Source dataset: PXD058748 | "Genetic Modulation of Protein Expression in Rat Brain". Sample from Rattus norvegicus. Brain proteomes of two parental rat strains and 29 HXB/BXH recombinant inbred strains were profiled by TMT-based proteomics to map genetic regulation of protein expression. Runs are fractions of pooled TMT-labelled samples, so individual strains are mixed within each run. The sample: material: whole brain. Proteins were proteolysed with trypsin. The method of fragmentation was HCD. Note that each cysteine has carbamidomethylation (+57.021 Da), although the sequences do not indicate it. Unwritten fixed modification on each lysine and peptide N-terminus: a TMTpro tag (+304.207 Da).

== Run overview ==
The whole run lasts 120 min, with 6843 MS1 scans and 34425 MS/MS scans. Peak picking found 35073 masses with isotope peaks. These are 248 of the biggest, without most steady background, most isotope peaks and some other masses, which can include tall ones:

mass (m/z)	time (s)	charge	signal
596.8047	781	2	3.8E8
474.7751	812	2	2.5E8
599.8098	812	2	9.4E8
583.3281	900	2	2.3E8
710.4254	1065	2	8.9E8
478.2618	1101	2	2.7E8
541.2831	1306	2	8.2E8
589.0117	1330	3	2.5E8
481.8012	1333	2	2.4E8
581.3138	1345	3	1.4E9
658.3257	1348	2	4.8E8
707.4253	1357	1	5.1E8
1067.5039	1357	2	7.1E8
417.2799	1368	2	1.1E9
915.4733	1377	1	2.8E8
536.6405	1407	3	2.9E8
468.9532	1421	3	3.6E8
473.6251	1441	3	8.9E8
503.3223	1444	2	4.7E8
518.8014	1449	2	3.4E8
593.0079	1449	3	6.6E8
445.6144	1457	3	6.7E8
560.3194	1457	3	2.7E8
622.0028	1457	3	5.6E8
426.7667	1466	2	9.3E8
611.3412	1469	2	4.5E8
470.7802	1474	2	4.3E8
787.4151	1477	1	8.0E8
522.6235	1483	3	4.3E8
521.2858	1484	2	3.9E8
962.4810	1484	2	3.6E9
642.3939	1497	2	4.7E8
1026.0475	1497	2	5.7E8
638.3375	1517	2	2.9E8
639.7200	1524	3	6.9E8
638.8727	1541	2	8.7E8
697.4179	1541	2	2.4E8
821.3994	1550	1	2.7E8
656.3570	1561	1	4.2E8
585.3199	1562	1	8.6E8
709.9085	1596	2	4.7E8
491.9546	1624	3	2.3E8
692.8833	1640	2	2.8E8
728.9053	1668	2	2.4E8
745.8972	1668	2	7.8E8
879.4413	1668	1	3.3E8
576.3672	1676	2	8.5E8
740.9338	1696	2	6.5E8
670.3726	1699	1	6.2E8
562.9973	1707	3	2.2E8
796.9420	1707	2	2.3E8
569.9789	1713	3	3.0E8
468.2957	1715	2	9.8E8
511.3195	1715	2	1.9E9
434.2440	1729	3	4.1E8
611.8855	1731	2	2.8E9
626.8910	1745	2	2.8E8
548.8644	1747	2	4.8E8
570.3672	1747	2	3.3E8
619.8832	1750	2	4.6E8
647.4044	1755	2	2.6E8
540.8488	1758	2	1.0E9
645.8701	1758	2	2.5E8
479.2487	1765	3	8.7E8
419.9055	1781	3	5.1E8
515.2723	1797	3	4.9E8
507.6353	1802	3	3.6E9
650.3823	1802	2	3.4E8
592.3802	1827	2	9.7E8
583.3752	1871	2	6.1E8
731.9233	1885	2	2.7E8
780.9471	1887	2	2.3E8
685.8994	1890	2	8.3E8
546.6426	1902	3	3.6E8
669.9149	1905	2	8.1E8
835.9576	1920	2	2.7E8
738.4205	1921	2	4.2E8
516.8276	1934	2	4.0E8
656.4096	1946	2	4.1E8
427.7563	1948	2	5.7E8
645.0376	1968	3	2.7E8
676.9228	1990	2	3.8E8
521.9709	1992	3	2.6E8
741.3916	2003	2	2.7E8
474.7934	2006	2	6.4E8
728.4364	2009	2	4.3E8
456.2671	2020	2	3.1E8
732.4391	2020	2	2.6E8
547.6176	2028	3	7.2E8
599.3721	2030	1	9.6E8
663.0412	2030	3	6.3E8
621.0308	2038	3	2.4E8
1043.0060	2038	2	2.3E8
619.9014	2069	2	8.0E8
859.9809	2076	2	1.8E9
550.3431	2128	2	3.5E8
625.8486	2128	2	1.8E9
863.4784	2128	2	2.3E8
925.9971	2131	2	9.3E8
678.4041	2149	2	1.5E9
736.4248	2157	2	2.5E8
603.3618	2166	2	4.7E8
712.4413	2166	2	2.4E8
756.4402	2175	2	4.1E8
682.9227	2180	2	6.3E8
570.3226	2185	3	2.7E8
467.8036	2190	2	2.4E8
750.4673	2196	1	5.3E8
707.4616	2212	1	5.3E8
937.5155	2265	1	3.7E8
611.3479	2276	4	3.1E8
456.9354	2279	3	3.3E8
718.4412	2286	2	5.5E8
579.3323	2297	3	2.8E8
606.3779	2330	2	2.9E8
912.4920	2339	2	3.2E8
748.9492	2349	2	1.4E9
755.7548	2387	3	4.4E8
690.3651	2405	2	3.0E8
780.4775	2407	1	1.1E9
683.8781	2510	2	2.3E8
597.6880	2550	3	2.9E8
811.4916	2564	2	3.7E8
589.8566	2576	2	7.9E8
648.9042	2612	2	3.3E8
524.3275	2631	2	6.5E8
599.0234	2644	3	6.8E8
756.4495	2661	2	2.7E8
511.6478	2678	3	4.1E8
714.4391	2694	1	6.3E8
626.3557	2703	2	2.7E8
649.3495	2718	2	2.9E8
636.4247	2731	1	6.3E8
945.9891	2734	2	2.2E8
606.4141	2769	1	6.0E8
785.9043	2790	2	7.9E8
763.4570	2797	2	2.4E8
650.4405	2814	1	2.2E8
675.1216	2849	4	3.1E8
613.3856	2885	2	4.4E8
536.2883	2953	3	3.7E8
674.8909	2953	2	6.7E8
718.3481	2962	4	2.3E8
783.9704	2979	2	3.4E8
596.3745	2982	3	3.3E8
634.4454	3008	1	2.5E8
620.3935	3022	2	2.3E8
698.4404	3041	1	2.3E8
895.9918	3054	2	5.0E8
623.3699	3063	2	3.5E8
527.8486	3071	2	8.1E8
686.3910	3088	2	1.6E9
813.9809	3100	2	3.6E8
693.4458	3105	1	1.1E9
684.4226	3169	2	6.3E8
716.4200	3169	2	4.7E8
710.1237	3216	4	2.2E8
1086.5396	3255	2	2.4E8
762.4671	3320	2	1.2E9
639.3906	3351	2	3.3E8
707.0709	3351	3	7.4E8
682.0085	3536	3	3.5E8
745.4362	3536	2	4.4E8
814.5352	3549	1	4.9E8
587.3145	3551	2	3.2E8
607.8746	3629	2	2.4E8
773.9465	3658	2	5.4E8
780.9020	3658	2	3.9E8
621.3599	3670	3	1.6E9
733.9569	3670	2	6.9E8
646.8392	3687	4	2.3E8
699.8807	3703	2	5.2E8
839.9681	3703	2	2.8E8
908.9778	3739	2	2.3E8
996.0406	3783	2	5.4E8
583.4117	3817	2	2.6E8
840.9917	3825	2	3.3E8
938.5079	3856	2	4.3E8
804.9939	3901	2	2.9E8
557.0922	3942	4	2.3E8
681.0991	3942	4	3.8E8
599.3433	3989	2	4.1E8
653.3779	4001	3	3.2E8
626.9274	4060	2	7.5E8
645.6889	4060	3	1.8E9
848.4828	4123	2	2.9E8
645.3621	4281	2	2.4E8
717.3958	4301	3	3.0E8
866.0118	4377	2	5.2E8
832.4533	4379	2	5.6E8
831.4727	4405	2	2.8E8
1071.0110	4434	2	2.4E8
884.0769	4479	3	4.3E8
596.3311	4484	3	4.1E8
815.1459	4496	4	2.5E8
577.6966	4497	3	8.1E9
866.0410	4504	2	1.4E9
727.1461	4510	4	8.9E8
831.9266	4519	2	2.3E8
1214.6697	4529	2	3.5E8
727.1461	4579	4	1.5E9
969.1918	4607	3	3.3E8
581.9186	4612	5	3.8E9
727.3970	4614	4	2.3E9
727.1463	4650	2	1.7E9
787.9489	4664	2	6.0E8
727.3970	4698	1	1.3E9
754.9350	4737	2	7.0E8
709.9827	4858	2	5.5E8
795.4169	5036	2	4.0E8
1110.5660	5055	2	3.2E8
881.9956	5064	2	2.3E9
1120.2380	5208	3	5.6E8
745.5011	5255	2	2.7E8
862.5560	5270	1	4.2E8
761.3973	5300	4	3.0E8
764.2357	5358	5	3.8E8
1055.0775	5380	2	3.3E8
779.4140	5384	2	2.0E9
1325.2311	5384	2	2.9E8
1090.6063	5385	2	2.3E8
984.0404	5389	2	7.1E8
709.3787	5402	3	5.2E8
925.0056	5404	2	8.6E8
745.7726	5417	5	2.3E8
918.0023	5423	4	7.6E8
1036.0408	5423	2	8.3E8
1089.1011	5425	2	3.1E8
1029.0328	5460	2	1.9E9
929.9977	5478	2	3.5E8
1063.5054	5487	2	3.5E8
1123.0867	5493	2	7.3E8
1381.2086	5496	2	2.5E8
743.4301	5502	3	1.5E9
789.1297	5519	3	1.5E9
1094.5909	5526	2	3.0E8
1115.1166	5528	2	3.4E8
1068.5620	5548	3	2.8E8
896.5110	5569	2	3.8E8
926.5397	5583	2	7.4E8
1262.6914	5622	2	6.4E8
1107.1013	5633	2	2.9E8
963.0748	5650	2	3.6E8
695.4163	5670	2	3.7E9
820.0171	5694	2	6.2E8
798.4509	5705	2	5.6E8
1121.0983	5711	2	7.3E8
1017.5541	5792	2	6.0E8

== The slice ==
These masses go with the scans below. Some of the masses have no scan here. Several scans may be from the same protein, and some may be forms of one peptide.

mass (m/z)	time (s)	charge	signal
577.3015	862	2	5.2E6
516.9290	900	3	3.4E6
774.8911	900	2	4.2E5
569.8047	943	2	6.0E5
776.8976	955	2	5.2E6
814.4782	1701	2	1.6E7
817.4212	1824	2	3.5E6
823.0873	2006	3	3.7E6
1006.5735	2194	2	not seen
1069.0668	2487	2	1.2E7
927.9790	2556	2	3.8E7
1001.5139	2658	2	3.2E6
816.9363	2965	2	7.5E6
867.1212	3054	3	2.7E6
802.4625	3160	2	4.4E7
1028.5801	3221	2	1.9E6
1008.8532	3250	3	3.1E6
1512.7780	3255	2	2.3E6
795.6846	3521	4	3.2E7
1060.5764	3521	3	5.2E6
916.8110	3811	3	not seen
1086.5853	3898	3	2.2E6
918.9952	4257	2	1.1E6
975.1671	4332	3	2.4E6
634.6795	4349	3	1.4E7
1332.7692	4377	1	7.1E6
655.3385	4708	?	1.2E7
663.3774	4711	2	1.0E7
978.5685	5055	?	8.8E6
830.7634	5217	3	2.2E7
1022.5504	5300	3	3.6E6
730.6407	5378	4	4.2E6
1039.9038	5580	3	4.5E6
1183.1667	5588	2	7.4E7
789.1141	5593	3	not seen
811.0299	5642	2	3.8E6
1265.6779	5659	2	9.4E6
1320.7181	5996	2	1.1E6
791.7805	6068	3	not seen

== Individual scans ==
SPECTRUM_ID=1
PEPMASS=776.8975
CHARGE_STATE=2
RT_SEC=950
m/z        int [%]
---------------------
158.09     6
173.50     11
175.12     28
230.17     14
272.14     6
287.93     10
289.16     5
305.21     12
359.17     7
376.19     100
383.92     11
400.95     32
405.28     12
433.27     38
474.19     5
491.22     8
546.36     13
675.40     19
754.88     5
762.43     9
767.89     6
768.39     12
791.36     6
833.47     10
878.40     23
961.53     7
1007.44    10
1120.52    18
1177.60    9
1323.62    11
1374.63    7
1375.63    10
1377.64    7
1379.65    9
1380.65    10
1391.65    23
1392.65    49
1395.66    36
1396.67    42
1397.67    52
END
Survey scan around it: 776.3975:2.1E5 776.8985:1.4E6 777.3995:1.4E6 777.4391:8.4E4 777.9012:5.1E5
Peak annotations: {"158.09": "y1-NH3", "175.12": "y1", "272.14": "y2-NH3", "289.16": "y2", "305.21": "whole tag", "359.17": "y3-NH3", "376.19": "y3", "405.28": "a1", "433.27": "b1", "474.19": "y4-NH3", "491.22": "y4", "546.36": "b2", "675.40": "b3", "762.43": "b4", "767.89": "precursor-H2O++", "768.39": "precursor-NH3++", "791.36": "y7", "833.47": "b5", "878.40": "y8", "961.53": "b6", "1007.44": "y9", "1120.52": "y10", "1177.60": "b8"}
Shortlist:
1) QLESAQTDSNR: very strong, 99%
Protein: Kinesin heavy chain isoform 5C (Kif5c, P56536)

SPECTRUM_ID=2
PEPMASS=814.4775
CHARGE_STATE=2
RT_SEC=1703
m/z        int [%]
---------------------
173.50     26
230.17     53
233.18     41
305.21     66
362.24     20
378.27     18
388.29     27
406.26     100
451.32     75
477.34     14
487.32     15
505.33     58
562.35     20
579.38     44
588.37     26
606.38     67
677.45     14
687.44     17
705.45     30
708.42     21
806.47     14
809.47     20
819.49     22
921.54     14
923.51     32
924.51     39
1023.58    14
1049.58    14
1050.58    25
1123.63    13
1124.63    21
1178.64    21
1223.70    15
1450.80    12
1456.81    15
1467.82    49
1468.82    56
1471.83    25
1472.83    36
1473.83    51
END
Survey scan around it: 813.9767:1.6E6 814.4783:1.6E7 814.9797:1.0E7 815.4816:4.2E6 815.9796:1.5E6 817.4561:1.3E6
Peak annotations: {"305.21": "whole tag", "378.27": "a1", "406.26": "b1", "451.32": "y1", "477.34": "a2", "487.32": "b2-H2O", "505.33": "b2", "562.35": "y2-NH3", "579.38": "y2", "588.37": "b3-H2O", "606.38": "b3", "677.45": "a4", "687.44": "b4-H2O", "705.45": "b4", "708.42": "y3", "809.47": "y4", "819.49": "b5", "923.51": "y5", "1049.58": "b7", "1123.63": "y7"}
Shortlist:
1) TVTVNTEQK: very strong, 99%
Protein: Myosin light chain kinase, smooth muscle (Mylk, D3ZFU9)

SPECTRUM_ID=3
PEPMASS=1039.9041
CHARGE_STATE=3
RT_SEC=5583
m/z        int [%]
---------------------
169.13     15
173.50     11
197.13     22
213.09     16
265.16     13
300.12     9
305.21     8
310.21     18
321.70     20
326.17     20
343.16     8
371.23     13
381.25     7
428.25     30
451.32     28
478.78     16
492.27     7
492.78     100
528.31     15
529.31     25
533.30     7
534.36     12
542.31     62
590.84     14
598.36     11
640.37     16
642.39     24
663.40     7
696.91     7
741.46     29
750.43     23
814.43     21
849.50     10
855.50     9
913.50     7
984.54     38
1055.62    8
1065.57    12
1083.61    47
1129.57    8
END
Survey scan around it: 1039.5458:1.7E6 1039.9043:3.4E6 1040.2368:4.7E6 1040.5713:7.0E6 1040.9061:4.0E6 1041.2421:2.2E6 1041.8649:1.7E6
Peak annotations: {"169.13": "VP-CO internal", "197.13": "VP internal", "213.09": "PD internal", "265.16": "b2++", "300.12": "SPD internal", "305.21": "whole tag", "310.21": "PVL internal", "321.70": "b3++", "326.17": "EVP internal", "343.16": "VNE internal", "371.23": "b4++", "381.25": "PVLA internal", "428.25": "b5++", "451.32": "y1", "492.78": "b6++", "529.31": "b2", "533.30": "b7-H2O++", "534.36": "y2-CH4SO", "542.31": "b7++", "590.84": "b8++", "598.36": "y2", "640.37": "b9++", "642.39": "b3", "663.40": "y3-CH4SO", "696.91": "b10++", "741.46": "b4", "750.43": "y4-CH4SO", "814.43": "y4", "849.50": "y5-CH4SO", "855.50": "b5", "913.50": "y5", "984.54": "b6", "1055.62": "a7", "1065.57": "y7-CH4SO", "1083.61": "b7", "1129.57": "y7"}
Shortlist:
1) SHLVNEVPVLASPDLLSEVSEM[+15.9949]K: very strong, 99%
Protein: Ankyrin 2 (Ank2, A0A0G2KAS9)

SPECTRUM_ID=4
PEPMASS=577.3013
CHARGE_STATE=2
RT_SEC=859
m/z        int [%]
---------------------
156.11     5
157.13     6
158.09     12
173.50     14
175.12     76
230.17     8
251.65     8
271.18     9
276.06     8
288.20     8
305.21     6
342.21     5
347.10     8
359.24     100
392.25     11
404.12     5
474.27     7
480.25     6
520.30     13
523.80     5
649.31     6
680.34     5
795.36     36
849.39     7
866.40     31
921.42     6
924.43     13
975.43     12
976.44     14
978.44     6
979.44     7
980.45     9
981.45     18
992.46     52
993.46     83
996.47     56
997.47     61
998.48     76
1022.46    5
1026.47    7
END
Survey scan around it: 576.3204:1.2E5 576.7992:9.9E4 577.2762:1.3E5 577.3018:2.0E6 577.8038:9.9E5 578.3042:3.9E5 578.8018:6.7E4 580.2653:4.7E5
Peak annotations: {"158.09": "y1-NH3", "175.12": "y1", "271.18": "y2-NH3", "288.20": "y2", "305.21": "whole tag", "342.21": "y3-NH3", "347.10": "CDA internal", "359.24": "y3", "392.25": "b1", "404.12": "QCD internal", "474.27": "y4", "520.30": "b2", "680.34": "b3", "795.36": "b4", "866.40": "b5"}
Shortlist:
1) SQCDAIR: very strong, 99%
Protein: WD repeat domain 11 (Wdr11, A0A8I6ACB1)

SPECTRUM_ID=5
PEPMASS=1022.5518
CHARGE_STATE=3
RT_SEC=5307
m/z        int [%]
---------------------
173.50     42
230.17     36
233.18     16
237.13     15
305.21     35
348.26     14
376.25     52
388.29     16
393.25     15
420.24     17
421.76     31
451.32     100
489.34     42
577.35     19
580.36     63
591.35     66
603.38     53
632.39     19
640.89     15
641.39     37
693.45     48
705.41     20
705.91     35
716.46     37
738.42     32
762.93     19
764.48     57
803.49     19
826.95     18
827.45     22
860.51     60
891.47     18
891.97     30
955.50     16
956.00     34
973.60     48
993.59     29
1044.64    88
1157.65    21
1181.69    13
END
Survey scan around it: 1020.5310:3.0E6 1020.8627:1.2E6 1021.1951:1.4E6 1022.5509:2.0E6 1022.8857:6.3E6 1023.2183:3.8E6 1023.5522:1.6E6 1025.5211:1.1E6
Peak annotations: {"237.13": "HV internal", "305.21": "whole tag", "348.26": "a1", "376.25": "b1", "451.32": "y1", "489.34": "b2", "580.36": "y2", "591.35": "b9++", "603.38": "b3", "640.89": "b10++", "693.45": "y3", "705.41": "b11++", "716.46": "b4", "764.48": "y4", "803.49": "b5", "826.95": "b13++", "827.45": "b13++ M+1", "860.51": "b6", "891.47": "b14++", "891.97": "b14++ M+1", "955.50": "b15++", "956.00": "b15++ M+1", "973.60": "b7", "993.59": "y6", "1044.64": "b8", "1181.69": "b9"}
Shortlist:
1) AINISGLAHVENEEQYTQALEK: very strong, 99%
Protein: ArfGAP with SH3 domain, ankyrin repeat and PH domain 2 (Asap2, A0A8I6GLF1)

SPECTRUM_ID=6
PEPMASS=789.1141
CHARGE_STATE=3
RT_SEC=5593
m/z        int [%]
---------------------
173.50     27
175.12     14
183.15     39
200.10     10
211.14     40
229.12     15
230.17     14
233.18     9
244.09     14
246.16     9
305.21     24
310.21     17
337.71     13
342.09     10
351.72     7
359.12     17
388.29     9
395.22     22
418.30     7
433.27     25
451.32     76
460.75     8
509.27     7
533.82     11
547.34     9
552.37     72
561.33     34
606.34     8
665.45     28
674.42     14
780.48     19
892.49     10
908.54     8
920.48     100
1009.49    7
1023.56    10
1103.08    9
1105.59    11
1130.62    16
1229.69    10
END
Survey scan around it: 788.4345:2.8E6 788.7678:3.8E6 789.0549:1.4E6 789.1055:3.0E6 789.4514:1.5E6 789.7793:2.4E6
Peak annotations: {"183.15": "PL-CO internal", "211.14": "PL internal", "229.12": "LD internal", "244.09": "DQ internal", "305.21": "whole tag", "310.21": "PLV internal", "359.12": "DQD internal", "433.27": "b1", "451.32": "y1", "552.37": "y2", "561.33": "b2", "665.45": "y3", "674.42": "b3", "780.48": "y4", "892.49": "a5", "908.54": "y5", "920.48": "b5", "1023.56": "y6", "1130.62": "b7", "1229.69": "b8"}
Shortlist:
1) QQLDMPLVLDQDLTK: very strong, 99%
Protein: Olfactory marker protein (Omp, P08523)

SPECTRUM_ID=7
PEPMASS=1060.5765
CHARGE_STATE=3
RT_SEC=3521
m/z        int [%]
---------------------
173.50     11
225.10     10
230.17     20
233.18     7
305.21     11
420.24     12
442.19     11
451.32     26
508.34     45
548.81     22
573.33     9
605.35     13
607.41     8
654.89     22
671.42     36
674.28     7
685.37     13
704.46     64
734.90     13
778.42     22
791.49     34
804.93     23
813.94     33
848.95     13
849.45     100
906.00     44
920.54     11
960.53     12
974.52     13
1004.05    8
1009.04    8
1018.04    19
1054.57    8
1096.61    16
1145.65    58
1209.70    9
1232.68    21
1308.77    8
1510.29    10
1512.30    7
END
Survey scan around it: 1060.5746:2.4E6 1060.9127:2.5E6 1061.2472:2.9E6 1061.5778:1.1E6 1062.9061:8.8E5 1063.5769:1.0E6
Peak annotations: {"225.10": "HS internal", "305.21": "whole tag", "420.24": "b1", "442.19": "SPQE internal", "451.32": "y1", "508.34": "y2", "548.81": "b4++", "573.33": "y8++", "605.35": "b5++", "607.41": "y3", "654.89": "b6++", "685.37": "y10++", "704.46": "y4", "734.90": "b7++", "778.42": "b8++", "791.49": "y5", "804.93": "b9-H2O++", "813.94": "b9++", "849.45": "b10++", "906.00": "b11++", "920.54": "y6", "974.52": "b12++", "1009.04": "b13-H2O++", "1018.04": "b13++", "1054.57": "precursor-H2O+++", "1096.61": "b4", "1145.65": "y8", "1209.70": "b5", "1232.68": "y9", "1308.77": "b6"}
Shortlist:
1) DKEDLVCSAALHSPQESPVGK: very strong, 99%
Protein: Reticulon-4 (Rtn4, Q9JK11)

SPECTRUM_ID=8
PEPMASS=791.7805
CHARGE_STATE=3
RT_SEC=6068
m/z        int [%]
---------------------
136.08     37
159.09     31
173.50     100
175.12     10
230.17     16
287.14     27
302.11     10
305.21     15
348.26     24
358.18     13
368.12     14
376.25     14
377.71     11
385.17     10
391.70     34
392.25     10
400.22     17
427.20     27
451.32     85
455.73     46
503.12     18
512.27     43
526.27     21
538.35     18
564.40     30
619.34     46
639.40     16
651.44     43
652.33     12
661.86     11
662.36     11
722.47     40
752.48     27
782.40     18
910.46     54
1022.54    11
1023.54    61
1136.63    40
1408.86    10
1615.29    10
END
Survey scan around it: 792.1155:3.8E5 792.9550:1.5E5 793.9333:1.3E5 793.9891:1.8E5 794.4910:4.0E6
Peak annotations: {"136.08": "immonium Y", "159.09": "immonium W", "302.11": "WD internal", "305.21": "whole tag", "348.26": "a1", "376.25": "b1", "451.32": "y1", "564.40": "y2", "619.34": "b3", "651.44": "y3", "722.47": "y4", "782.40": "b4", "910.46": "b5", "1023.54": "b6", "1136.63": "b7"}
Shortlist:
1) AENYQLLWDTIASLK: very strong, 99%
Protein: Discs, large homolog 2 (Drosophila), isoform CRA_a (Dlg2, A6I655)

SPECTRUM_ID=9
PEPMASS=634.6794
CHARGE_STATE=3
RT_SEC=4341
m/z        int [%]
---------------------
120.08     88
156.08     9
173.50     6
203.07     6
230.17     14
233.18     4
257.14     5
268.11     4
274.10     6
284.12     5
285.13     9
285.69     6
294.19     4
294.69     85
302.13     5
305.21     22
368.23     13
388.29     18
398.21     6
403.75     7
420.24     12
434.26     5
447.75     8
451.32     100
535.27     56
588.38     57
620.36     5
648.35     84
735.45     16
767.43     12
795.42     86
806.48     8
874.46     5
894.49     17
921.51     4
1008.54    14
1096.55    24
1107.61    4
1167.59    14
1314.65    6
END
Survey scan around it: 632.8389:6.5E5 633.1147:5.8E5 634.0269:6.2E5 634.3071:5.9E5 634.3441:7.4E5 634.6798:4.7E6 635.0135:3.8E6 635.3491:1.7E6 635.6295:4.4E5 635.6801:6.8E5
Peak annotations: {"120.08": "immonium F", "203.07": "SD internal", "257.14": "FH-CO internal", "274.10": "SDA internal", "284.12": "VSD-H2O internal", "285.13": "FH internal", "294.69": "y2++", "302.13": "VSD internal", "305.21": "whole tag", "368.23": "y3++", "403.75": "y4++", "420.24": "b1", "451.32": "y1", "535.27": "b2", "588.38": "y2", "620.36": "a3", "648.35": "b3", "735.45": "y3", "767.43": "a4", "795.42": "b4", "806.48": "y4", "894.49": "b5", "921.51": "y5", "1008.54": "y6", "1096.55": "b7", "1107.61": "y7", "1167.59": "b8", "1314.65": "b9"}
Shortlist:
1) DDLFVSDAFHK: very strong, 99%
Protein: Antithrombin-III (rCG_45963, A6ID68)

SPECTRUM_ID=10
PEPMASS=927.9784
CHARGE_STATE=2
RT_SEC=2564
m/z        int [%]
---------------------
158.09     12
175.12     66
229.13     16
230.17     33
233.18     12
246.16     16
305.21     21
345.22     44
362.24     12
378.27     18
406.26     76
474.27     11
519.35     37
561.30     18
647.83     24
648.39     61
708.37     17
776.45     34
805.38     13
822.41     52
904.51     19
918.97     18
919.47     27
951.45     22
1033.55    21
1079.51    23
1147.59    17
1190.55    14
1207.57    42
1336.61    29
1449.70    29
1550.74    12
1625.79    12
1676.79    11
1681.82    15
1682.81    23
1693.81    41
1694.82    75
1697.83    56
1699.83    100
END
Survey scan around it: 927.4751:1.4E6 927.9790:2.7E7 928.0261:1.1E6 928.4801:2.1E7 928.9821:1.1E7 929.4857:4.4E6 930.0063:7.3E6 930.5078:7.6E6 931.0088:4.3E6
Peak annotations: {"158.09": "y1-NH3", "175.12": "y1", "229.13": "y2-NH3", "246.16": "y2", "305.21": "whole tag", "345.22": "y3", "378.27": "a1", "406.26": "b1", "474.27": "y4", "519.35": "b2", "561.30": "y5", "648.39": "b3", "708.37": "y6", "776.45": "b4", "805.38": "y7-NH3", "822.41": "y7", "904.51": "b5", "918.97": "precursor-H2O++", "919.47": "precursor-NH3++", "951.45": "y8", "1033.55": "b6", "1079.51": "y9", "1147.59": "b7", "1190.55": "y10-NH3", "1207.57": "y10", "1336.61": "y11", "1449.70": "y12"}
Shortlist:
1) TLEQQENFSEVAR: very strong, 99%
Protein: Ankyrin 2 (Ank2, A0A0G2KAS9)

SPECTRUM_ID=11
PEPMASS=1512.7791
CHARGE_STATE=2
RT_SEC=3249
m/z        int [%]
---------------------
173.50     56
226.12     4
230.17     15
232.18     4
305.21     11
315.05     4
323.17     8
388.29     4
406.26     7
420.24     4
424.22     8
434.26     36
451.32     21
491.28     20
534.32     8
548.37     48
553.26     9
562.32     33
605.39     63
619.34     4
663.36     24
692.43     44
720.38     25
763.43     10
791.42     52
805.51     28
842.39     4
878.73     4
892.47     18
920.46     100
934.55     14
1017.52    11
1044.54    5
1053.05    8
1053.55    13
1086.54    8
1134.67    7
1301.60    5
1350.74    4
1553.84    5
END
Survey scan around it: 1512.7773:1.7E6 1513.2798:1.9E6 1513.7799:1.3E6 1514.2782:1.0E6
Peak annotations: {"226.12": "PQ internal", "305.21": "whole tag", "323.17": "PPQ internal", "406.26": "a1", "424.22": "PPQT internal", "434.26": "b1", "451.32": "y1", "491.28": "b2", "534.32": "a3", "548.37": "y2", "553.26": "PPQTE internal", "562.32": "b3", "605.39": "y3", "663.36": "b4", "692.43": "y4", "720.38": "b5", "763.43": "a6", "791.42": "b6", "805.51": "y5", "892.47": "a7", "920.46": "b7", "934.55": "y6", "1017.52": "b8", "1044.54": "y17-NH3++", "1053.05": "y17++", "1053.55": "y17++ M+1", "1134.67": "y8", "1350.74": "y10"}
Shortlist:
1) EGATGAEPPQTETTSESLELSGPK: very strong, 99%
Protein: Ankyrin 2 (Ank2, A0A0G2KAS9)

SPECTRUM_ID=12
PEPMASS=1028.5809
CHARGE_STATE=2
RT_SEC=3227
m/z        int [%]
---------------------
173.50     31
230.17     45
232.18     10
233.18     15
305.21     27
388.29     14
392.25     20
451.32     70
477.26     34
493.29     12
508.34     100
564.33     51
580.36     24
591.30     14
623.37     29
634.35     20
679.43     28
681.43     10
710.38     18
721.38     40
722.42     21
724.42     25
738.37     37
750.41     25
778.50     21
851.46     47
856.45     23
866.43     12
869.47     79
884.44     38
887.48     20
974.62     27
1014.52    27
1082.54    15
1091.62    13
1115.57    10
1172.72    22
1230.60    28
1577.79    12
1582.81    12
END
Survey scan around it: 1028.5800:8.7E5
Peak annotations: {"305.21": "whole tag", "392.25": "b1", "451.32": "y1", "580.36": "y2", "634.35": "b3", "679.43": "y3", "721.38": "b4", "778.50": "y4", "856.45": "a5", "866.43": "b5-H2O", "884.44": "b5", "974.62": "y6", "1082.54": "b7", "1172.72": "y8"}
Shortlist:
1) SNQSYPTPVVVEK: very strong, 99%
Protein: RCC1 and BTB domain-containing protein 2 (Rcbtb2, Q6P798)

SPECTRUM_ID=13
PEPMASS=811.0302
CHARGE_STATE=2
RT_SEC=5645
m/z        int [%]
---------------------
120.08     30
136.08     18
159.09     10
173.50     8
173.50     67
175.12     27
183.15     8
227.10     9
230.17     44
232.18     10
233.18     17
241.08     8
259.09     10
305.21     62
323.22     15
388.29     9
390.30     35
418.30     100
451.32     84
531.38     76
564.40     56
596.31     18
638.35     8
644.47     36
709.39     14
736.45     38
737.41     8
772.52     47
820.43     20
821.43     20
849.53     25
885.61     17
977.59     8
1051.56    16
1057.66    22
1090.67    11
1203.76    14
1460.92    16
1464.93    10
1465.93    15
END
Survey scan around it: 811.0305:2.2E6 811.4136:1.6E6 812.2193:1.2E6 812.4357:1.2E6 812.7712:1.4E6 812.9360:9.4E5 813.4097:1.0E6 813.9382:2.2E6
Peak annotations: {"305.21": "whole tag", "390.30": "a1", "418.30": "b1", "451.32": "y1", "531.38": "b2", "564.40": "y2", "644.47": "b3", "736.45": "y4", "772.52": "b4", "849.53": "y5", "885.61": "b5", "977.59": "y6", "1057.66": "b7", "1090.67": "y7", "1203.76": "y8"}
Shortlist:
1) ILLQIGDIK: very strong, 99%
Protein: a variant or close relative of Trafficking protein particle complex subunit 12 (Trappc12, D3ZE49)

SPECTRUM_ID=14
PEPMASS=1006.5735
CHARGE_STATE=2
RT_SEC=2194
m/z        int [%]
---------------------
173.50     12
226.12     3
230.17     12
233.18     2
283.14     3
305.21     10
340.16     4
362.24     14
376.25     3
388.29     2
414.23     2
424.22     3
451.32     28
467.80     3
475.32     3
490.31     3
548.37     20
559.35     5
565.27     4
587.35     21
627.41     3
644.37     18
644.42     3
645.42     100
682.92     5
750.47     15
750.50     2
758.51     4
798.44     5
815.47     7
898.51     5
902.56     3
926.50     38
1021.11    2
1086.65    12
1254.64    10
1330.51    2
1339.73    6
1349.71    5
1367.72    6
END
Peak annotations: {"226.12": "PQ internal", "283.14": "PQG internal", "305.21": "whole tag", "340.16": "QGPG internal", "362.24": "b1", "451.32": "y1", "548.37": "y2", "559.35": "a3", "565.27": "PQGPGQ internal", "587.35": "b3", "627.41": "y3-H2O", "644.37": "b4", "645.42": "y3", "758.51": "y4", "798.44": "b6", "898.51": "a7", "902.56": "y6", "926.50": "b7", "1086.65": "y8", "1254.64": "b11", "1339.73": "a12", "1349.71": "b12-H2O", "1367.72": "b12"}
Shortlist:
1) GPQGPGQPSGSLPPK: very strong, 99%
Protein: Protein bassoon (Bsn, O88778)

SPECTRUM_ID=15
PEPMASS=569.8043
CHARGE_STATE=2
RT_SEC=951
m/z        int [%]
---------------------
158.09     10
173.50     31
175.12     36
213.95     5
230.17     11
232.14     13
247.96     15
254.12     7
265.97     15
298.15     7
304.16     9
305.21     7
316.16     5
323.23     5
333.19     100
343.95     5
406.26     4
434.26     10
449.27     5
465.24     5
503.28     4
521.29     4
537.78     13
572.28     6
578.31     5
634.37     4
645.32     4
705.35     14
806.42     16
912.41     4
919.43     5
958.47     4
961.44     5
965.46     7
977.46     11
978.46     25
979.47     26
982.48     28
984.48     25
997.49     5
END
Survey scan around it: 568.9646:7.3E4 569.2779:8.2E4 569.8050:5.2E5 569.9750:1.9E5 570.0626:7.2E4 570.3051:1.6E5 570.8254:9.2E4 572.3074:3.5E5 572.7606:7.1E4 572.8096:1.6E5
Peak annotations: {"158.09": "y1-NH3", "175.12": "y1", "305.21": "whole tag", "316.16": "y3-NH3", "333.19": "y3", "406.26": "a1", "434.26": "b1", "503.28": "b2-H2O", "521.29": "b2", "634.37": "b3", "705.35": "y7", "806.42": "b5"}
Shortlist:
1) ESLGDGTR: strong, 95%
Protein: Centrosomal protein of 76 kDa (Cep76, A6IXV7)

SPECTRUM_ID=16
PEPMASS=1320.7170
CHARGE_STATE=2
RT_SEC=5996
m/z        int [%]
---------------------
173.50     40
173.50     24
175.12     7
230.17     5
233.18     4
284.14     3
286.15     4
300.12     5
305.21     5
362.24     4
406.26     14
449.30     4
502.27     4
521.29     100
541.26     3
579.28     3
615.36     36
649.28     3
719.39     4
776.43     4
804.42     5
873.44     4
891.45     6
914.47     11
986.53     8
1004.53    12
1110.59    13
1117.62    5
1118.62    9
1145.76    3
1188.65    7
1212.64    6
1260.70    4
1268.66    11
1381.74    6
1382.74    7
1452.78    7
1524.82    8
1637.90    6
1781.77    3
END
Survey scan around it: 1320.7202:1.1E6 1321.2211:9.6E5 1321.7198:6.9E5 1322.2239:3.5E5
Peak annotations: {"175.12": "y1", "284.14": "PW internal", "286.15": "y2-NH3", "300.12": "PSD internal", "305.21": "whole tag", "406.26": "b1", "502.27": "y4", "521.29": "b2", "541.26": "PSDLQ internal", "615.36": "y5", "776.43": "a4", "804.42": "b4", "873.44": "b5-H2O", "891.45": "b5", "914.47": "y8", "986.53": "b6-H2O", "1004.53": "b6", "1110.59": "y10", "1117.62": "b7", "1188.65": "b8", "1268.66": "y12", "1381.74": "y13", "1382.74": "y13 M+1", "1452.78": "y14"}
Shortlist:
1) TDPWSLLAALGTPVPSDLQAQR: very strong, 99%
Protein: SKI2 subunit of superkiller complex (Skic2, A0ABK0KVJ4)

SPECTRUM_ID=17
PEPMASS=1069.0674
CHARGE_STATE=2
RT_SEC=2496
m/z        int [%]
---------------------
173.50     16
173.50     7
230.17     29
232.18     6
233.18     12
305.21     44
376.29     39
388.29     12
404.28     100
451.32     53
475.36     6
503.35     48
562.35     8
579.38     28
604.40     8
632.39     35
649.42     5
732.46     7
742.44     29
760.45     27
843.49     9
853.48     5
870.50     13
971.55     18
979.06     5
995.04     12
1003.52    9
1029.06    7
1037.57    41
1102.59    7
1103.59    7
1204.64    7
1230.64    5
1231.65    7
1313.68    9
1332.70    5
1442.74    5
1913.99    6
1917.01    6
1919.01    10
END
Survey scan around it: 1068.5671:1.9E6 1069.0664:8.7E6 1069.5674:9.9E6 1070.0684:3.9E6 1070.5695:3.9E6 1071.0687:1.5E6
Peak annotations: {"305.21": "whole tag", "376.29": "a1", "404.28": "b1", "451.32": "y1", "475.36": "a2", "503.35": "b2", "562.35": "y2-NH3", "579.38": "y2", "604.40": "a3", "632.39": "b3", "732.46": "a4", "742.44": "y3", "760.45": "b4", "843.49": "b5-CH4SO", "853.48": "y4-NH3", "870.50": "y4", "971.55": "y5", "1003.52": "b6-CH4SO", "1102.59": "b7-CH4SO", "1103.59": "b7-CH4SO M+1", "1230.64": "y7", "1231.65": "y7 M+1", "1313.68": "y8-CH4SO"}
Shortlist:
1) VVEQM[+15.9949]CVTQYQK: very strong, 99%
Protein: Major prion protein (Prnp, P13852)

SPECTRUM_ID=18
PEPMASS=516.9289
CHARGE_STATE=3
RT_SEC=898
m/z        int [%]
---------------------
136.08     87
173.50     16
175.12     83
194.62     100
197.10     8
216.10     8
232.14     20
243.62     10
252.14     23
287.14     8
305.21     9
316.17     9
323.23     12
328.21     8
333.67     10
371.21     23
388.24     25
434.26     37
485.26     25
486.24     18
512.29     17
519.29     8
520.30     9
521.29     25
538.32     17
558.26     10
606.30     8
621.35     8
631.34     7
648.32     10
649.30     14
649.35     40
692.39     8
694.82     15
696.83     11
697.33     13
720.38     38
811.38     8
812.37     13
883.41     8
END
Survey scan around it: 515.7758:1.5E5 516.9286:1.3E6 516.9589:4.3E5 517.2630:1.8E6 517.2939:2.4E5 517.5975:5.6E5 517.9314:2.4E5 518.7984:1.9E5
Peak annotations: {"136.08": "immonium Y", "175.12": "y1", "194.62": "y3++", "216.10": "SQ internal", "243.62": "y4-NH3++", "252.14": "y4++", "287.14": "SQA internal", "305.21": "whole tag", "333.67": "y5++", "371.21": "y3-NH3", "388.24": "y3", "434.26": "b1", "485.26": "y4-H2O", "486.24": "y4-NH3", "521.29": "b2", "558.26": "y9++", "621.35": "a3", "631.34": "b3-H2O", "648.32": "y5-H2O", "649.30": "y5-NH3", "649.35": "b3", "692.39": "a4", "720.38": "b4", "811.38": "y6-H2O", "812.37": "y6-NH3", "883.41": "y7-NH3"}
Shortlist:
1) ESQAYYDGRR: very strong, 99%
Protein: Major prion protein (Prnp, P13852)

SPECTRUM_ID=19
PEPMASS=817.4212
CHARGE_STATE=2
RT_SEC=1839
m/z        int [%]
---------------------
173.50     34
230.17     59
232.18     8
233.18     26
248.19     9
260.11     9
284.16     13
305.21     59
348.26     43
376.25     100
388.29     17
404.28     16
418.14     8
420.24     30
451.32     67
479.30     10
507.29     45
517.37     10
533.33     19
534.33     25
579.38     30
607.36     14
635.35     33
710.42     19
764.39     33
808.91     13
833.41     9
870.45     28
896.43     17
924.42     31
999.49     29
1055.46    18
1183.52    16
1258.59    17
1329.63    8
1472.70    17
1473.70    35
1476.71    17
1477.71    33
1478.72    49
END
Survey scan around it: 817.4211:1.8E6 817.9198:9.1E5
Peak annotations: {"260.11": "MQ internal", "305.21": "whole tag", "348.26": "a1", "376.25": "b1", "418.14": "QEC internal", "451.32": "y1", "479.30": "a2", "507.29": "b2", "579.38": "y2", "607.36": "a3", "635.35": "b3", "710.42": "y3", "764.39": "b4", "808.91": "precursor-NH3++", "870.45": "y4", "896.43": "a5", "924.42": "b5", "999.49": "y5", "1055.46": "b6", "1183.52": "b7", "1258.59": "y7"}
Shortlist:
1) AMQECMQK: very strong, 99%
Protein: Mitochondrial intermembrane space import and assembly protein 40 (Chchd4, Q5BJN5)

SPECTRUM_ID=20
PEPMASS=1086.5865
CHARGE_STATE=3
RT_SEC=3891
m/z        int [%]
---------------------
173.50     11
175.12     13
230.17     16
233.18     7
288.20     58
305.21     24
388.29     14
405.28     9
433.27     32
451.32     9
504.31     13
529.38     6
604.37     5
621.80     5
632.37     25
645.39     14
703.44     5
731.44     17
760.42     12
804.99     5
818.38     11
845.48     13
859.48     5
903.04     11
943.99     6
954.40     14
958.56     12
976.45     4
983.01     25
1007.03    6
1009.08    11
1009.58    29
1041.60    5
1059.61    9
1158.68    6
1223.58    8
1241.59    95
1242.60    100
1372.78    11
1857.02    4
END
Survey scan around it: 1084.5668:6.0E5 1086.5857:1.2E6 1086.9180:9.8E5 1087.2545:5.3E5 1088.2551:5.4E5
Peak annotations: {"175.12": "y1", "288.20": "y2", "305.21": "whole tag", "405.28": "a1", "433.27": "b1", "504.31": "b2", "604.37": "a3", "632.37": "b3", "645.39": "DKP internal", "703.44": "a4", "731.44": "b4", "760.42": "DKPD internal", "818.38": "y7", "845.48": "b5", "903.04": "b11++", "958.56": "b6", "976.45": "y9", "1009.08": "b13++", "1041.60": "b7-H2O", "1059.61": "b7", "1158.68": "b8", "1223.58": "y12-H2O", "1241.59": "y12", "1242.60": "y12 M+1", "1372.78": "b10"}
Shortlist:
1) QAQVNLTVVDKPDPPAGTPCASDIR: very strong, 99%
Protein: Myosin light chain kinase, smooth muscle (Mylk, D3ZFU9)

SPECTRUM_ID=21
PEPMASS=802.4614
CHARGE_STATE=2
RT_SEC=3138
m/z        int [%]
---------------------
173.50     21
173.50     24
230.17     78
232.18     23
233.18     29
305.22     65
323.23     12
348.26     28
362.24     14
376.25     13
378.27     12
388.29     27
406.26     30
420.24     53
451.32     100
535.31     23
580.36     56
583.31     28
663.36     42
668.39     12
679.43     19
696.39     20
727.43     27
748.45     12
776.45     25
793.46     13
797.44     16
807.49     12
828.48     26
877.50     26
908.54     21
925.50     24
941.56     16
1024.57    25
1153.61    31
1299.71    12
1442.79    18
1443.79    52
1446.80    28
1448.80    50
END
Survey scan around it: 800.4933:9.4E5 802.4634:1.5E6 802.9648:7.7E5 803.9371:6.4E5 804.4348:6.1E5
Peak annotations: {"305.22": "whole tag", "378.27": "a1", "406.26": "b1", "451.32": "y1", "535.31": "b2", "580.36": "y2", "663.36": "b3", "727.43": "y3", "748.45": "a4", "776.45": "b4", "793.46": "precursor-H2O++", "828.48": "y4", "877.50": "b5", "941.56": "y5", "1024.57": "b6", "1153.61": "b7"}
Shortlist:
1) TEQLTFEK: very strong, 99%
Protein: Dual specificity protein phosphatase 12 (Dusp12, Q9JIM4)

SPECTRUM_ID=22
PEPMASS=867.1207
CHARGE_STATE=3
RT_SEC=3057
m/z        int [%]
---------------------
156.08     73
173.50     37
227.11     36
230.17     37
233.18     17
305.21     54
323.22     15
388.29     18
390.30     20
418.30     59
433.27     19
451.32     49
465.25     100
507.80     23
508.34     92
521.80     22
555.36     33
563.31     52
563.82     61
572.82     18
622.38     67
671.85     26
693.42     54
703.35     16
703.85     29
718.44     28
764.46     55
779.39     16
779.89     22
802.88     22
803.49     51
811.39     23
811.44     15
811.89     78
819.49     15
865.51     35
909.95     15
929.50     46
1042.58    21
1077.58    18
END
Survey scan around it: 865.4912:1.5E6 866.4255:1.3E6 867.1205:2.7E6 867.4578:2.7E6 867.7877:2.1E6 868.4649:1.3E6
Peak annotations: {"305.21": "whole tag", "390.30": "a1", "418.30": "b1", "451.32": "y1", "465.25": "b6++", "508.34": "y2", "521.80": "b7++", "555.36": "b2", "563.31": "b8-H2O++", "563.82": "b8-H2O++ M+1", "622.38": "y3", "693.42": "y4", "703.35": "b10++", "764.46": "y5", "779.39": "y12++", "779.89": "y12++ M+1", "811.39": "b12++", "865.51": "y6", "929.50": "b6", "1042.58": "b7"}
Shortlist:
1) LHTTGDLTM[+15.9949]DTDLTAANGK: very strong, 99%
Protein: Heat shock 70 kDa protein 12A (Hspa12a, A0A8I6A691)

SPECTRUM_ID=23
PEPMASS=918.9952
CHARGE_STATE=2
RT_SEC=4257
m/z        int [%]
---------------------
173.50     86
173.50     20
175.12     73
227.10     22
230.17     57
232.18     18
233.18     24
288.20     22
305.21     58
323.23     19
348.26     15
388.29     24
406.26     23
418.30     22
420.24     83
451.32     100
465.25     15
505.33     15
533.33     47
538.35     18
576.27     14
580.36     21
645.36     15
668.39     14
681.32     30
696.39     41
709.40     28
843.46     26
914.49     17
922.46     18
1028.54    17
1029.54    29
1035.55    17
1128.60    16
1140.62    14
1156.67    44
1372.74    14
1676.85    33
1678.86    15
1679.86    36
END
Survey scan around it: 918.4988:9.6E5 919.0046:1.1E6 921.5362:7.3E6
Peak annotations: {"175.12": "y1", "305.21": "whole tag", "465.25": "b1", "576.27": "y5", "681.32": "b3", "922.46": "b5", "1035.55": "b6", "1156.67": "y10", "1372.74": "y12"}
Shortlist:
1) CTDQLLLLGQTDR: very strong, 99%
Protein: WD repeat domain 11 (Wdr11, A0A8I6ACB1)

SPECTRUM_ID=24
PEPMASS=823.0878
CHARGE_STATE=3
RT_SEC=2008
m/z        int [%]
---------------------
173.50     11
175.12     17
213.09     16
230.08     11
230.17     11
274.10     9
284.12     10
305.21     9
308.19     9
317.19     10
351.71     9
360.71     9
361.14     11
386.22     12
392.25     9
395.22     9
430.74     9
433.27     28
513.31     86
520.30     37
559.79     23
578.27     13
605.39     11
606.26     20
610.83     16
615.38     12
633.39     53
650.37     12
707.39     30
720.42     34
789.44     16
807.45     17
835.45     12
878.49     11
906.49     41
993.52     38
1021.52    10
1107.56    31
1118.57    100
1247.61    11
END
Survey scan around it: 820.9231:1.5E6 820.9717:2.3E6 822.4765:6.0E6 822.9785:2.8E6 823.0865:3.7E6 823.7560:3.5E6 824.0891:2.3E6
Peak annotations: {"175.12": "y1", "213.09": "PD internal", "230.08": "DN internal", "274.10": "SAD internal", "284.12": "PDA internal", "305.21": "whole tag", "317.19": "y3", "361.14": "SSAD internal", "433.27": "b1", "513.31": "y5", "520.30": "b2", "559.79": "y11++", "605.39": "a3", "606.26": "PDAQGH internal", "615.38": "b3-H2O", "633.39": "b3", "650.37": "y6", "707.39": "y7", "720.42": "b4", "789.44": "b5-H2O", "807.45": "b5", "835.45": "y8", "878.49": "b6", "906.49": "y9", "993.52": "b7", "1021.52": "y10", "1107.56": "b8", "1118.57": "y11", "1247.61": "y12"}
Shortlist:
1) QSLSSADNLEPDAQGHPVAAR: very strong, 99%
Protein: Brefeldin A-inhibited guanine nucleotide-exchange protein 2 (Arfgef2, Q7TSU1)

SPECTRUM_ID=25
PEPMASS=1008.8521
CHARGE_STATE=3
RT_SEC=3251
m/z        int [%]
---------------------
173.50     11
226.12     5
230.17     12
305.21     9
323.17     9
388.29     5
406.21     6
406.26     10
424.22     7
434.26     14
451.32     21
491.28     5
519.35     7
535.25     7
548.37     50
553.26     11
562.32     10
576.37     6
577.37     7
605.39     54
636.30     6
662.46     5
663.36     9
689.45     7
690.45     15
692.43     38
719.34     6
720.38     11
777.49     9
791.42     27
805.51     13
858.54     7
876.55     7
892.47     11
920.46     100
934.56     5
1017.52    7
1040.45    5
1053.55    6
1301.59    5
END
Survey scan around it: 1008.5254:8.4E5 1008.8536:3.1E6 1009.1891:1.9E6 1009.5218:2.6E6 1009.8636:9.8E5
Same neutral mass as scan 11, at another charge and at about the same time. Recurring here: scan 11's b7, b8, y1, y2, y3, y4, y5 and y6.
Peak annotations: {"226.12": "PQ internal", "305.21": "whole tag", "323.17": "PPQ internal", "406.26": "a1", "424.22": "PPQT internal", "434.26": "b1", "451.32": "y1", "491.28": "b2", "548.37": "y2", "553.26": "PPQTE internal", "562.32": "b3", "605.39": "y3", "663.36": "b4", "692.43": "y4", "720.38": "b5", "791.42": "b6", "805.51": "y5", "892.47": "a7", "920.46": "b7", "934.56": "y6", "1017.52": "b8"}
Shortlist:
1) EGATGAEPPQTETTSESLELSGPK: very strong, 99%
Protein: Ankyrin 2 (Ank2, A0A0G2KAS9)

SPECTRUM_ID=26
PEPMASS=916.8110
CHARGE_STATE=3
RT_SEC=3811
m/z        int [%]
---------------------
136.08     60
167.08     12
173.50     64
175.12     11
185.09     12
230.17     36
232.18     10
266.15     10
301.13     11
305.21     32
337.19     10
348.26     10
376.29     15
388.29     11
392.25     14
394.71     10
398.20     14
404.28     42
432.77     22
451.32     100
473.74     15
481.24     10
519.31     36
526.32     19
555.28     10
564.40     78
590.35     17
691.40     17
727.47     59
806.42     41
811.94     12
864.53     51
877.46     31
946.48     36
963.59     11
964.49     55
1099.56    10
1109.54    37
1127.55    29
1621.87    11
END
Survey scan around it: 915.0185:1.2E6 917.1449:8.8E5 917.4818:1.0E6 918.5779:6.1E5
Peak annotations: {"136.08": "immonium Y", "167.08": "PS-H2O internal", "185.09": "PS internal", "301.13": "HY internal", "305.21": "whole tag", "376.29": "a1", "398.20": "PSVN internal", "404.28": "b1", "432.77": "y4++", "451.32": "y1", "519.31": "b2", "564.40": "y2", "590.35": "b3", "691.40": "b4", "727.47": "y3", "806.42": "b5", "864.53": "y4", "877.46": "b6", "946.48": "b7-H2O", "963.59": "y5", "964.49": "b7", "1099.56": "a8", "1109.54": "b8-H2O", "1127.55": "b8", "1621.87": "y11"}
Shortlist:
1) VDATDASYPSVNTCVHYLK: very strong, 99%
Protein: E3 ubiquitin-protein ligase (Hectd1, D3ZLS5)

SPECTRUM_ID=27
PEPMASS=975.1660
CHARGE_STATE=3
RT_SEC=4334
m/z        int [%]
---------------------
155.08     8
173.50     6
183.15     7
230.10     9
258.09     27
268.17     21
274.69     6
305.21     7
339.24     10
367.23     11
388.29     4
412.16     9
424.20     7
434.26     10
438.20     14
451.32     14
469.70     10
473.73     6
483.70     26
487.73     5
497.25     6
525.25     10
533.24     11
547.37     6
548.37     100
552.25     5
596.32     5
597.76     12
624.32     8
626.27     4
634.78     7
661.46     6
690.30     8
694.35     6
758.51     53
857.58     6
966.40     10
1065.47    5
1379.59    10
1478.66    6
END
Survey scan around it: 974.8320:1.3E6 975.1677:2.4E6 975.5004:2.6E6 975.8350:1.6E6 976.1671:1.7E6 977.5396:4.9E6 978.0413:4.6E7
Peak annotations: {"268.17": "PGL internal", "274.69": "y2++", "305.21": "whole tag", "367.23": "PGLV internal", "412.16": "PCPG internal", "434.26": "b1", "451.32": "y1", "525.25": "PCPGL internal", "548.37": "y2", "624.32": "PCPGLV internal", "661.46": "y3", "758.51": "y4", "857.58": "y5", "966.40": "b5-CH4SO", "1065.47": "b6-CH4SO", "1379.59": "b9-CH4SO", "1478.66": "b10-CH4SO"}
Shortlist:
1) ECM[+15.9949]CEVEGQVPCPGLVPLPK: strong, 90%
Protein: Small ribosomal subunit protein mS25 (Mrps25, Q4QR80)

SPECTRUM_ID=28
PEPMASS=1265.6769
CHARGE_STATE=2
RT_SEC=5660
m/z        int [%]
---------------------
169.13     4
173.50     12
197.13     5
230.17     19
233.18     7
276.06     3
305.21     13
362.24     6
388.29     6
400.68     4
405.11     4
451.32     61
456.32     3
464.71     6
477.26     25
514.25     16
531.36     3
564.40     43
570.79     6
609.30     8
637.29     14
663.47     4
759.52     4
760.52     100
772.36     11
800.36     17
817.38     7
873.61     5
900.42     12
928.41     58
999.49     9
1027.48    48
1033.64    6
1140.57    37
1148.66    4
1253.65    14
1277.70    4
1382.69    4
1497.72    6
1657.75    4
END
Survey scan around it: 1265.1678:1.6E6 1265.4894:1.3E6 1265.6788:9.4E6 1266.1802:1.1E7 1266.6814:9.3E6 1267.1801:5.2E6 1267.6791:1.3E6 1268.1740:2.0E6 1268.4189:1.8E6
Peak annotations: {"169.13": "PV-CO internal", "197.13": "PV internal", "276.06": "DC internal", "305.21": "whole tag", "362.24": "b1", "405.11": "EDC internal", "451.32": "y1", "477.26": "b2", "564.40": "y2", "609.30": "a3", "637.29": "b3", "663.47": "y3", "760.52": "y4", "772.36": "a4", "800.36": "b4", "873.61": "y5", "900.42": "a5", "928.41": "b5", "999.49": "a6", "1027.48": "b6", "1033.64": "y6", "1140.57": "b7", "1148.66": "y7", "1253.65": "b8", "1277.70": "y8", "1382.69": "b9", "1497.72": "b10", "1657.75": "b11"}
Shortlist:
1) GDCYQVLIEDCIPVLK: very strong, 99%
Protein: Spermine synthase (Sms, Q3MIE9)

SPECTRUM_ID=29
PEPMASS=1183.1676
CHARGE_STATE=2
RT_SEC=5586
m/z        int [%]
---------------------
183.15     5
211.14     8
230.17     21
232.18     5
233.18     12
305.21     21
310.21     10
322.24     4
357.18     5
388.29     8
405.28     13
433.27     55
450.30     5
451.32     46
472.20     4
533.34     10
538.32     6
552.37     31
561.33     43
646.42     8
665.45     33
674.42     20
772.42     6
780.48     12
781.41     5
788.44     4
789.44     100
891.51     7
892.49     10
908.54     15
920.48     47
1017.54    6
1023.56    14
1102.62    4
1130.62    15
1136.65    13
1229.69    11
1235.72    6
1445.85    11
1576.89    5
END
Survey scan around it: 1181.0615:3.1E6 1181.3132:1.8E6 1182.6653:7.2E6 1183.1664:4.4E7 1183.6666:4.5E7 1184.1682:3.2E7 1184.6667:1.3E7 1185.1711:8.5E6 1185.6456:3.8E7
The same neutral mass as scan 6, in a different charge state and at about the same time. Shared peaks include scan 6's b7, b8, y1, y2, y3, y4, y5 and y6.
Peak annotations: {"183.15": "PL-CO internal", "211.14": "PL internal", "305.21": "whole tag", "310.21": "PLV internal", "357.18": "QLD internal", "405.28": "a1", "433.27": "b1", "451.32": "y1", "472.20": "LDQD internal", "533.34": "a2", "538.32": "PLVLD internal", "552.37": "y2", "561.33": "b2", "646.42": "a3", "665.45": "y3", "674.42": "b3", "772.42": "b4-NH3", "780.48": "y4", "789.44": "b4", "891.51": "y5-NH3", "892.49": "a5", "908.54": "y5", "920.48": "b5", "1017.54": "b6", "1023.56": "y6", "1102.62": "a7", "1130.62": "b7", "1136.65": "y7", "1229.69": "b8", "1235.72": "y8", "1445.85": "y10", "1576.89": "y11"}
Shortlist:
1) QQLDMPLVLDQDLTK: very strong, 99%
Protein: Olfactory marker protein (Omp, P08523)

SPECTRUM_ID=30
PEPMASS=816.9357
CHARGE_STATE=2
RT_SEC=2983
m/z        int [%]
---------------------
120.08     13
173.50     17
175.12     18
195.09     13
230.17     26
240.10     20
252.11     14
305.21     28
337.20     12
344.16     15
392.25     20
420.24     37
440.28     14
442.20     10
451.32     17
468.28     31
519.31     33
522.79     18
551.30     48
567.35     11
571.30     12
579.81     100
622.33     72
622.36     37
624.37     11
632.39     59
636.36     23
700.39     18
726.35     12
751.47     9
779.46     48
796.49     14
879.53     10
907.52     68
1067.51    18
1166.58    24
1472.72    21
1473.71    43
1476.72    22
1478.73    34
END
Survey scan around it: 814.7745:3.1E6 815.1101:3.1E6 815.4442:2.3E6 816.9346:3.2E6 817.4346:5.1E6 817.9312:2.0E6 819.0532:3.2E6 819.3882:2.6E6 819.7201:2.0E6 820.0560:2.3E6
Peak annotations: {"120.08": "immonium F", "195.09": "HG internal", "252.11": "HGG internal", "305.21": "whole tag", "344.16": "y3-H2O", "392.25": "a1", "420.24": "b1", "519.31": "b2", "522.79": "b6++", "551.30": "b7++", "571.30": "b8-NH3++", "579.81": "b8++", "632.39": "b3", "636.36": "b9++", "700.39": "b10++", "726.35": "y7", "751.47": "a4", "779.46": "b4", "879.53": "a5", "907.52": "b5"}
Shortlist:
1) DVLFQHGGIQQS: very strong, 99%
Protein: Phosphopantothenoylcysteine decarboxylase (Ppcdc, A0A8I6A6H7)
Likely interfering peptide: YVGVSSDSVGGFR, charge 2, m/z 817.43; its peaks: y1 175.12, b2 567.35, y6 622.33, b3 624.37, y11 1067.51, y12 1166.58

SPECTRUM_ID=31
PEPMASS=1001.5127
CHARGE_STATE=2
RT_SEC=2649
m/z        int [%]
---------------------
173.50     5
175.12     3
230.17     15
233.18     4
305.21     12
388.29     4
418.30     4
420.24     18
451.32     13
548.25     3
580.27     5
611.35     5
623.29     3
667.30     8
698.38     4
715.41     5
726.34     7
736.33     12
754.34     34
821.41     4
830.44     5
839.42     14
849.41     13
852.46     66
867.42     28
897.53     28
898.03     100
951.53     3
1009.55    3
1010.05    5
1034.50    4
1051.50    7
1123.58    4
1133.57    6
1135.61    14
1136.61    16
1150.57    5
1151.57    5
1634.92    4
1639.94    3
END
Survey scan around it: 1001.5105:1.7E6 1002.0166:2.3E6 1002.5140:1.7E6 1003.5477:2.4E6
Peak annotations: {"305.21": "whole tag", "420.24": "b1", "451.32": "y1", "580.27": "b2", "611.35": "y2", "667.30": "b3", "698.38": "y3", "726.34": "a4", "736.33": "b4-H2O", "754.34": "b4", "839.42": "a5", "849.41": "b5-H2O", "852.46": "y5", "867.42": "b5", "951.53": "y6", "1051.50": "b7", "1135.61": "y8", "1136.61": "y8 M+1", "1150.57": "b8", "1151.57": "b8 M+1"}
Shortlist:
1) DCSSIPSVPGSCK: very strong, 99%
Protein: receptor protein-tyrosine kinase (Ephb2, F1MAJ0)

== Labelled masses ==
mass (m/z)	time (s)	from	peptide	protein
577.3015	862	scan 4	SQCDAIR	Wdr11
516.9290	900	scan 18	ESQAYYDGRR	Prnp
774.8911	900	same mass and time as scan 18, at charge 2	ESQAYYDGRR	Prnp
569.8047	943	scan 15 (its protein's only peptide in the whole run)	ESLGDGTR	Cep76 (rests on one peptide)
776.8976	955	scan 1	QLESAQTDSNR	Kif5c
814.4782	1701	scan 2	TVTVNTEQK	Mylk
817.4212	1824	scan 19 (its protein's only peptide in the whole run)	AMQECMQK	Chchd4 (rests on one peptide)
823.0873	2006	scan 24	QSLSSADNLEPDAQGHPVAAR	Arfgef2
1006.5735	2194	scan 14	GPQGPGQPSGSLPPK	Bsn
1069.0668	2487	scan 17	VVEQM[+15.9949]CVTQYQK	Prnp
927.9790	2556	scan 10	TLEQQENFSEVAR	Ank2
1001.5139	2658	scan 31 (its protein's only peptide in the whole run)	DCSSIPSVPGSCK	Ephb2 (rests on one peptide)
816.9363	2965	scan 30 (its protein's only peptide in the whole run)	DVLFQHGGIQQS	Ppcdc (rests on one peptide)
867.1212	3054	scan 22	LHTTGDLTM[+15.9949]DTDLTAANGK	Hspa12a
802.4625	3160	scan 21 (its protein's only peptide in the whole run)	TEQLTFEK	Dusp12 (rests on one peptide)
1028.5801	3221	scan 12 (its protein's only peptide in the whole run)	SNQSYPTPVVVEK	Rcbtb2 (rests on one peptide)
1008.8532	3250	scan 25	EGATGAEPPQTETTSESLELSGPK	Ank2
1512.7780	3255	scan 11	EGATGAEPPQTETTSESLELSGPK	Ank2
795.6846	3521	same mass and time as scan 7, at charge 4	DKEDLVCSAALHSPQESPVGK	Rtn4
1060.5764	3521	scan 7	DKEDLVCSAALHSPQESPVGK	Rtn4
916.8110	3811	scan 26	VDATDASYPSVNTCVHYLK	Hectd1
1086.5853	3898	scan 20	QAQVNLTVVDKPDPPAGTPCASDIR	Mylk
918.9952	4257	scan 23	CTDQLLLLGQTDR	Wdr11
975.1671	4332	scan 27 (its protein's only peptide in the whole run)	ECM[+15.9949]CEVEGQVPCPGLVPLPK	Mrps25 (rests on one peptide)
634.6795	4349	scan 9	DDLFVSDAFHK	Antithrombin-III (A6ID68)
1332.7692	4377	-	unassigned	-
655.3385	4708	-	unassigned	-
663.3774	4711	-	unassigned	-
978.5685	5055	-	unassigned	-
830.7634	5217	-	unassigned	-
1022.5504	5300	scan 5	AINISGLAHVENEEQYTQALEK	Asap2
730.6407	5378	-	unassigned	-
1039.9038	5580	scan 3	SHLVNEVPVLASPDLLSEVSEM[+15.9949]K	Ank2
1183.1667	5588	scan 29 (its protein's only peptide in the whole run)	QQLDMPLVLDQDLTK	Omp (rests on one peptide)
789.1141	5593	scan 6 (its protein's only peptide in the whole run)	QQLDMPLVLDQDLTK	Omp (rests on one peptide)
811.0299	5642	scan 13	ILLQIGDIK	a variant or close relative of Trappc12
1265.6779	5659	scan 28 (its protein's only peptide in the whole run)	GDCYQVLIEDCIPVLK	Sms (rests on one peptide)
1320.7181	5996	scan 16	TDPWSLLAALGTPVPSDLQAQR	Skic2
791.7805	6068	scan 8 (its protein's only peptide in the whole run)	AENYQLLWDTIASLK	Dlg2 (rests on one peptide)

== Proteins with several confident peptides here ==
- Scans 2 and 20: 2 peptides of Myosin light chain kinase, smooth muscle (Mylk, D3ZFU9). These scans cover residues 1363-1387 and 1494-1502 of its 1961 residues.
- Scans 3, 10, 11 and 25: 3 peptides of Ankyrin 2 (Ank2, A0A0G2KAS9). These scans cover residues 1372-1384, 1504-1526 and 3160-3183 of its 4013 residues.
- Scans 4 and 23: 2 peptides of WD repeat domain 11 (Wdr11, A0A8I6ACB1). These scans cover residues 345-351 and 1000-1012 of its 1224 residues.
- Scans 17 and 18: 2 peptides of Major prion protein (Prnp, P13852). These scans cover residues 209-230 of its 254 residues.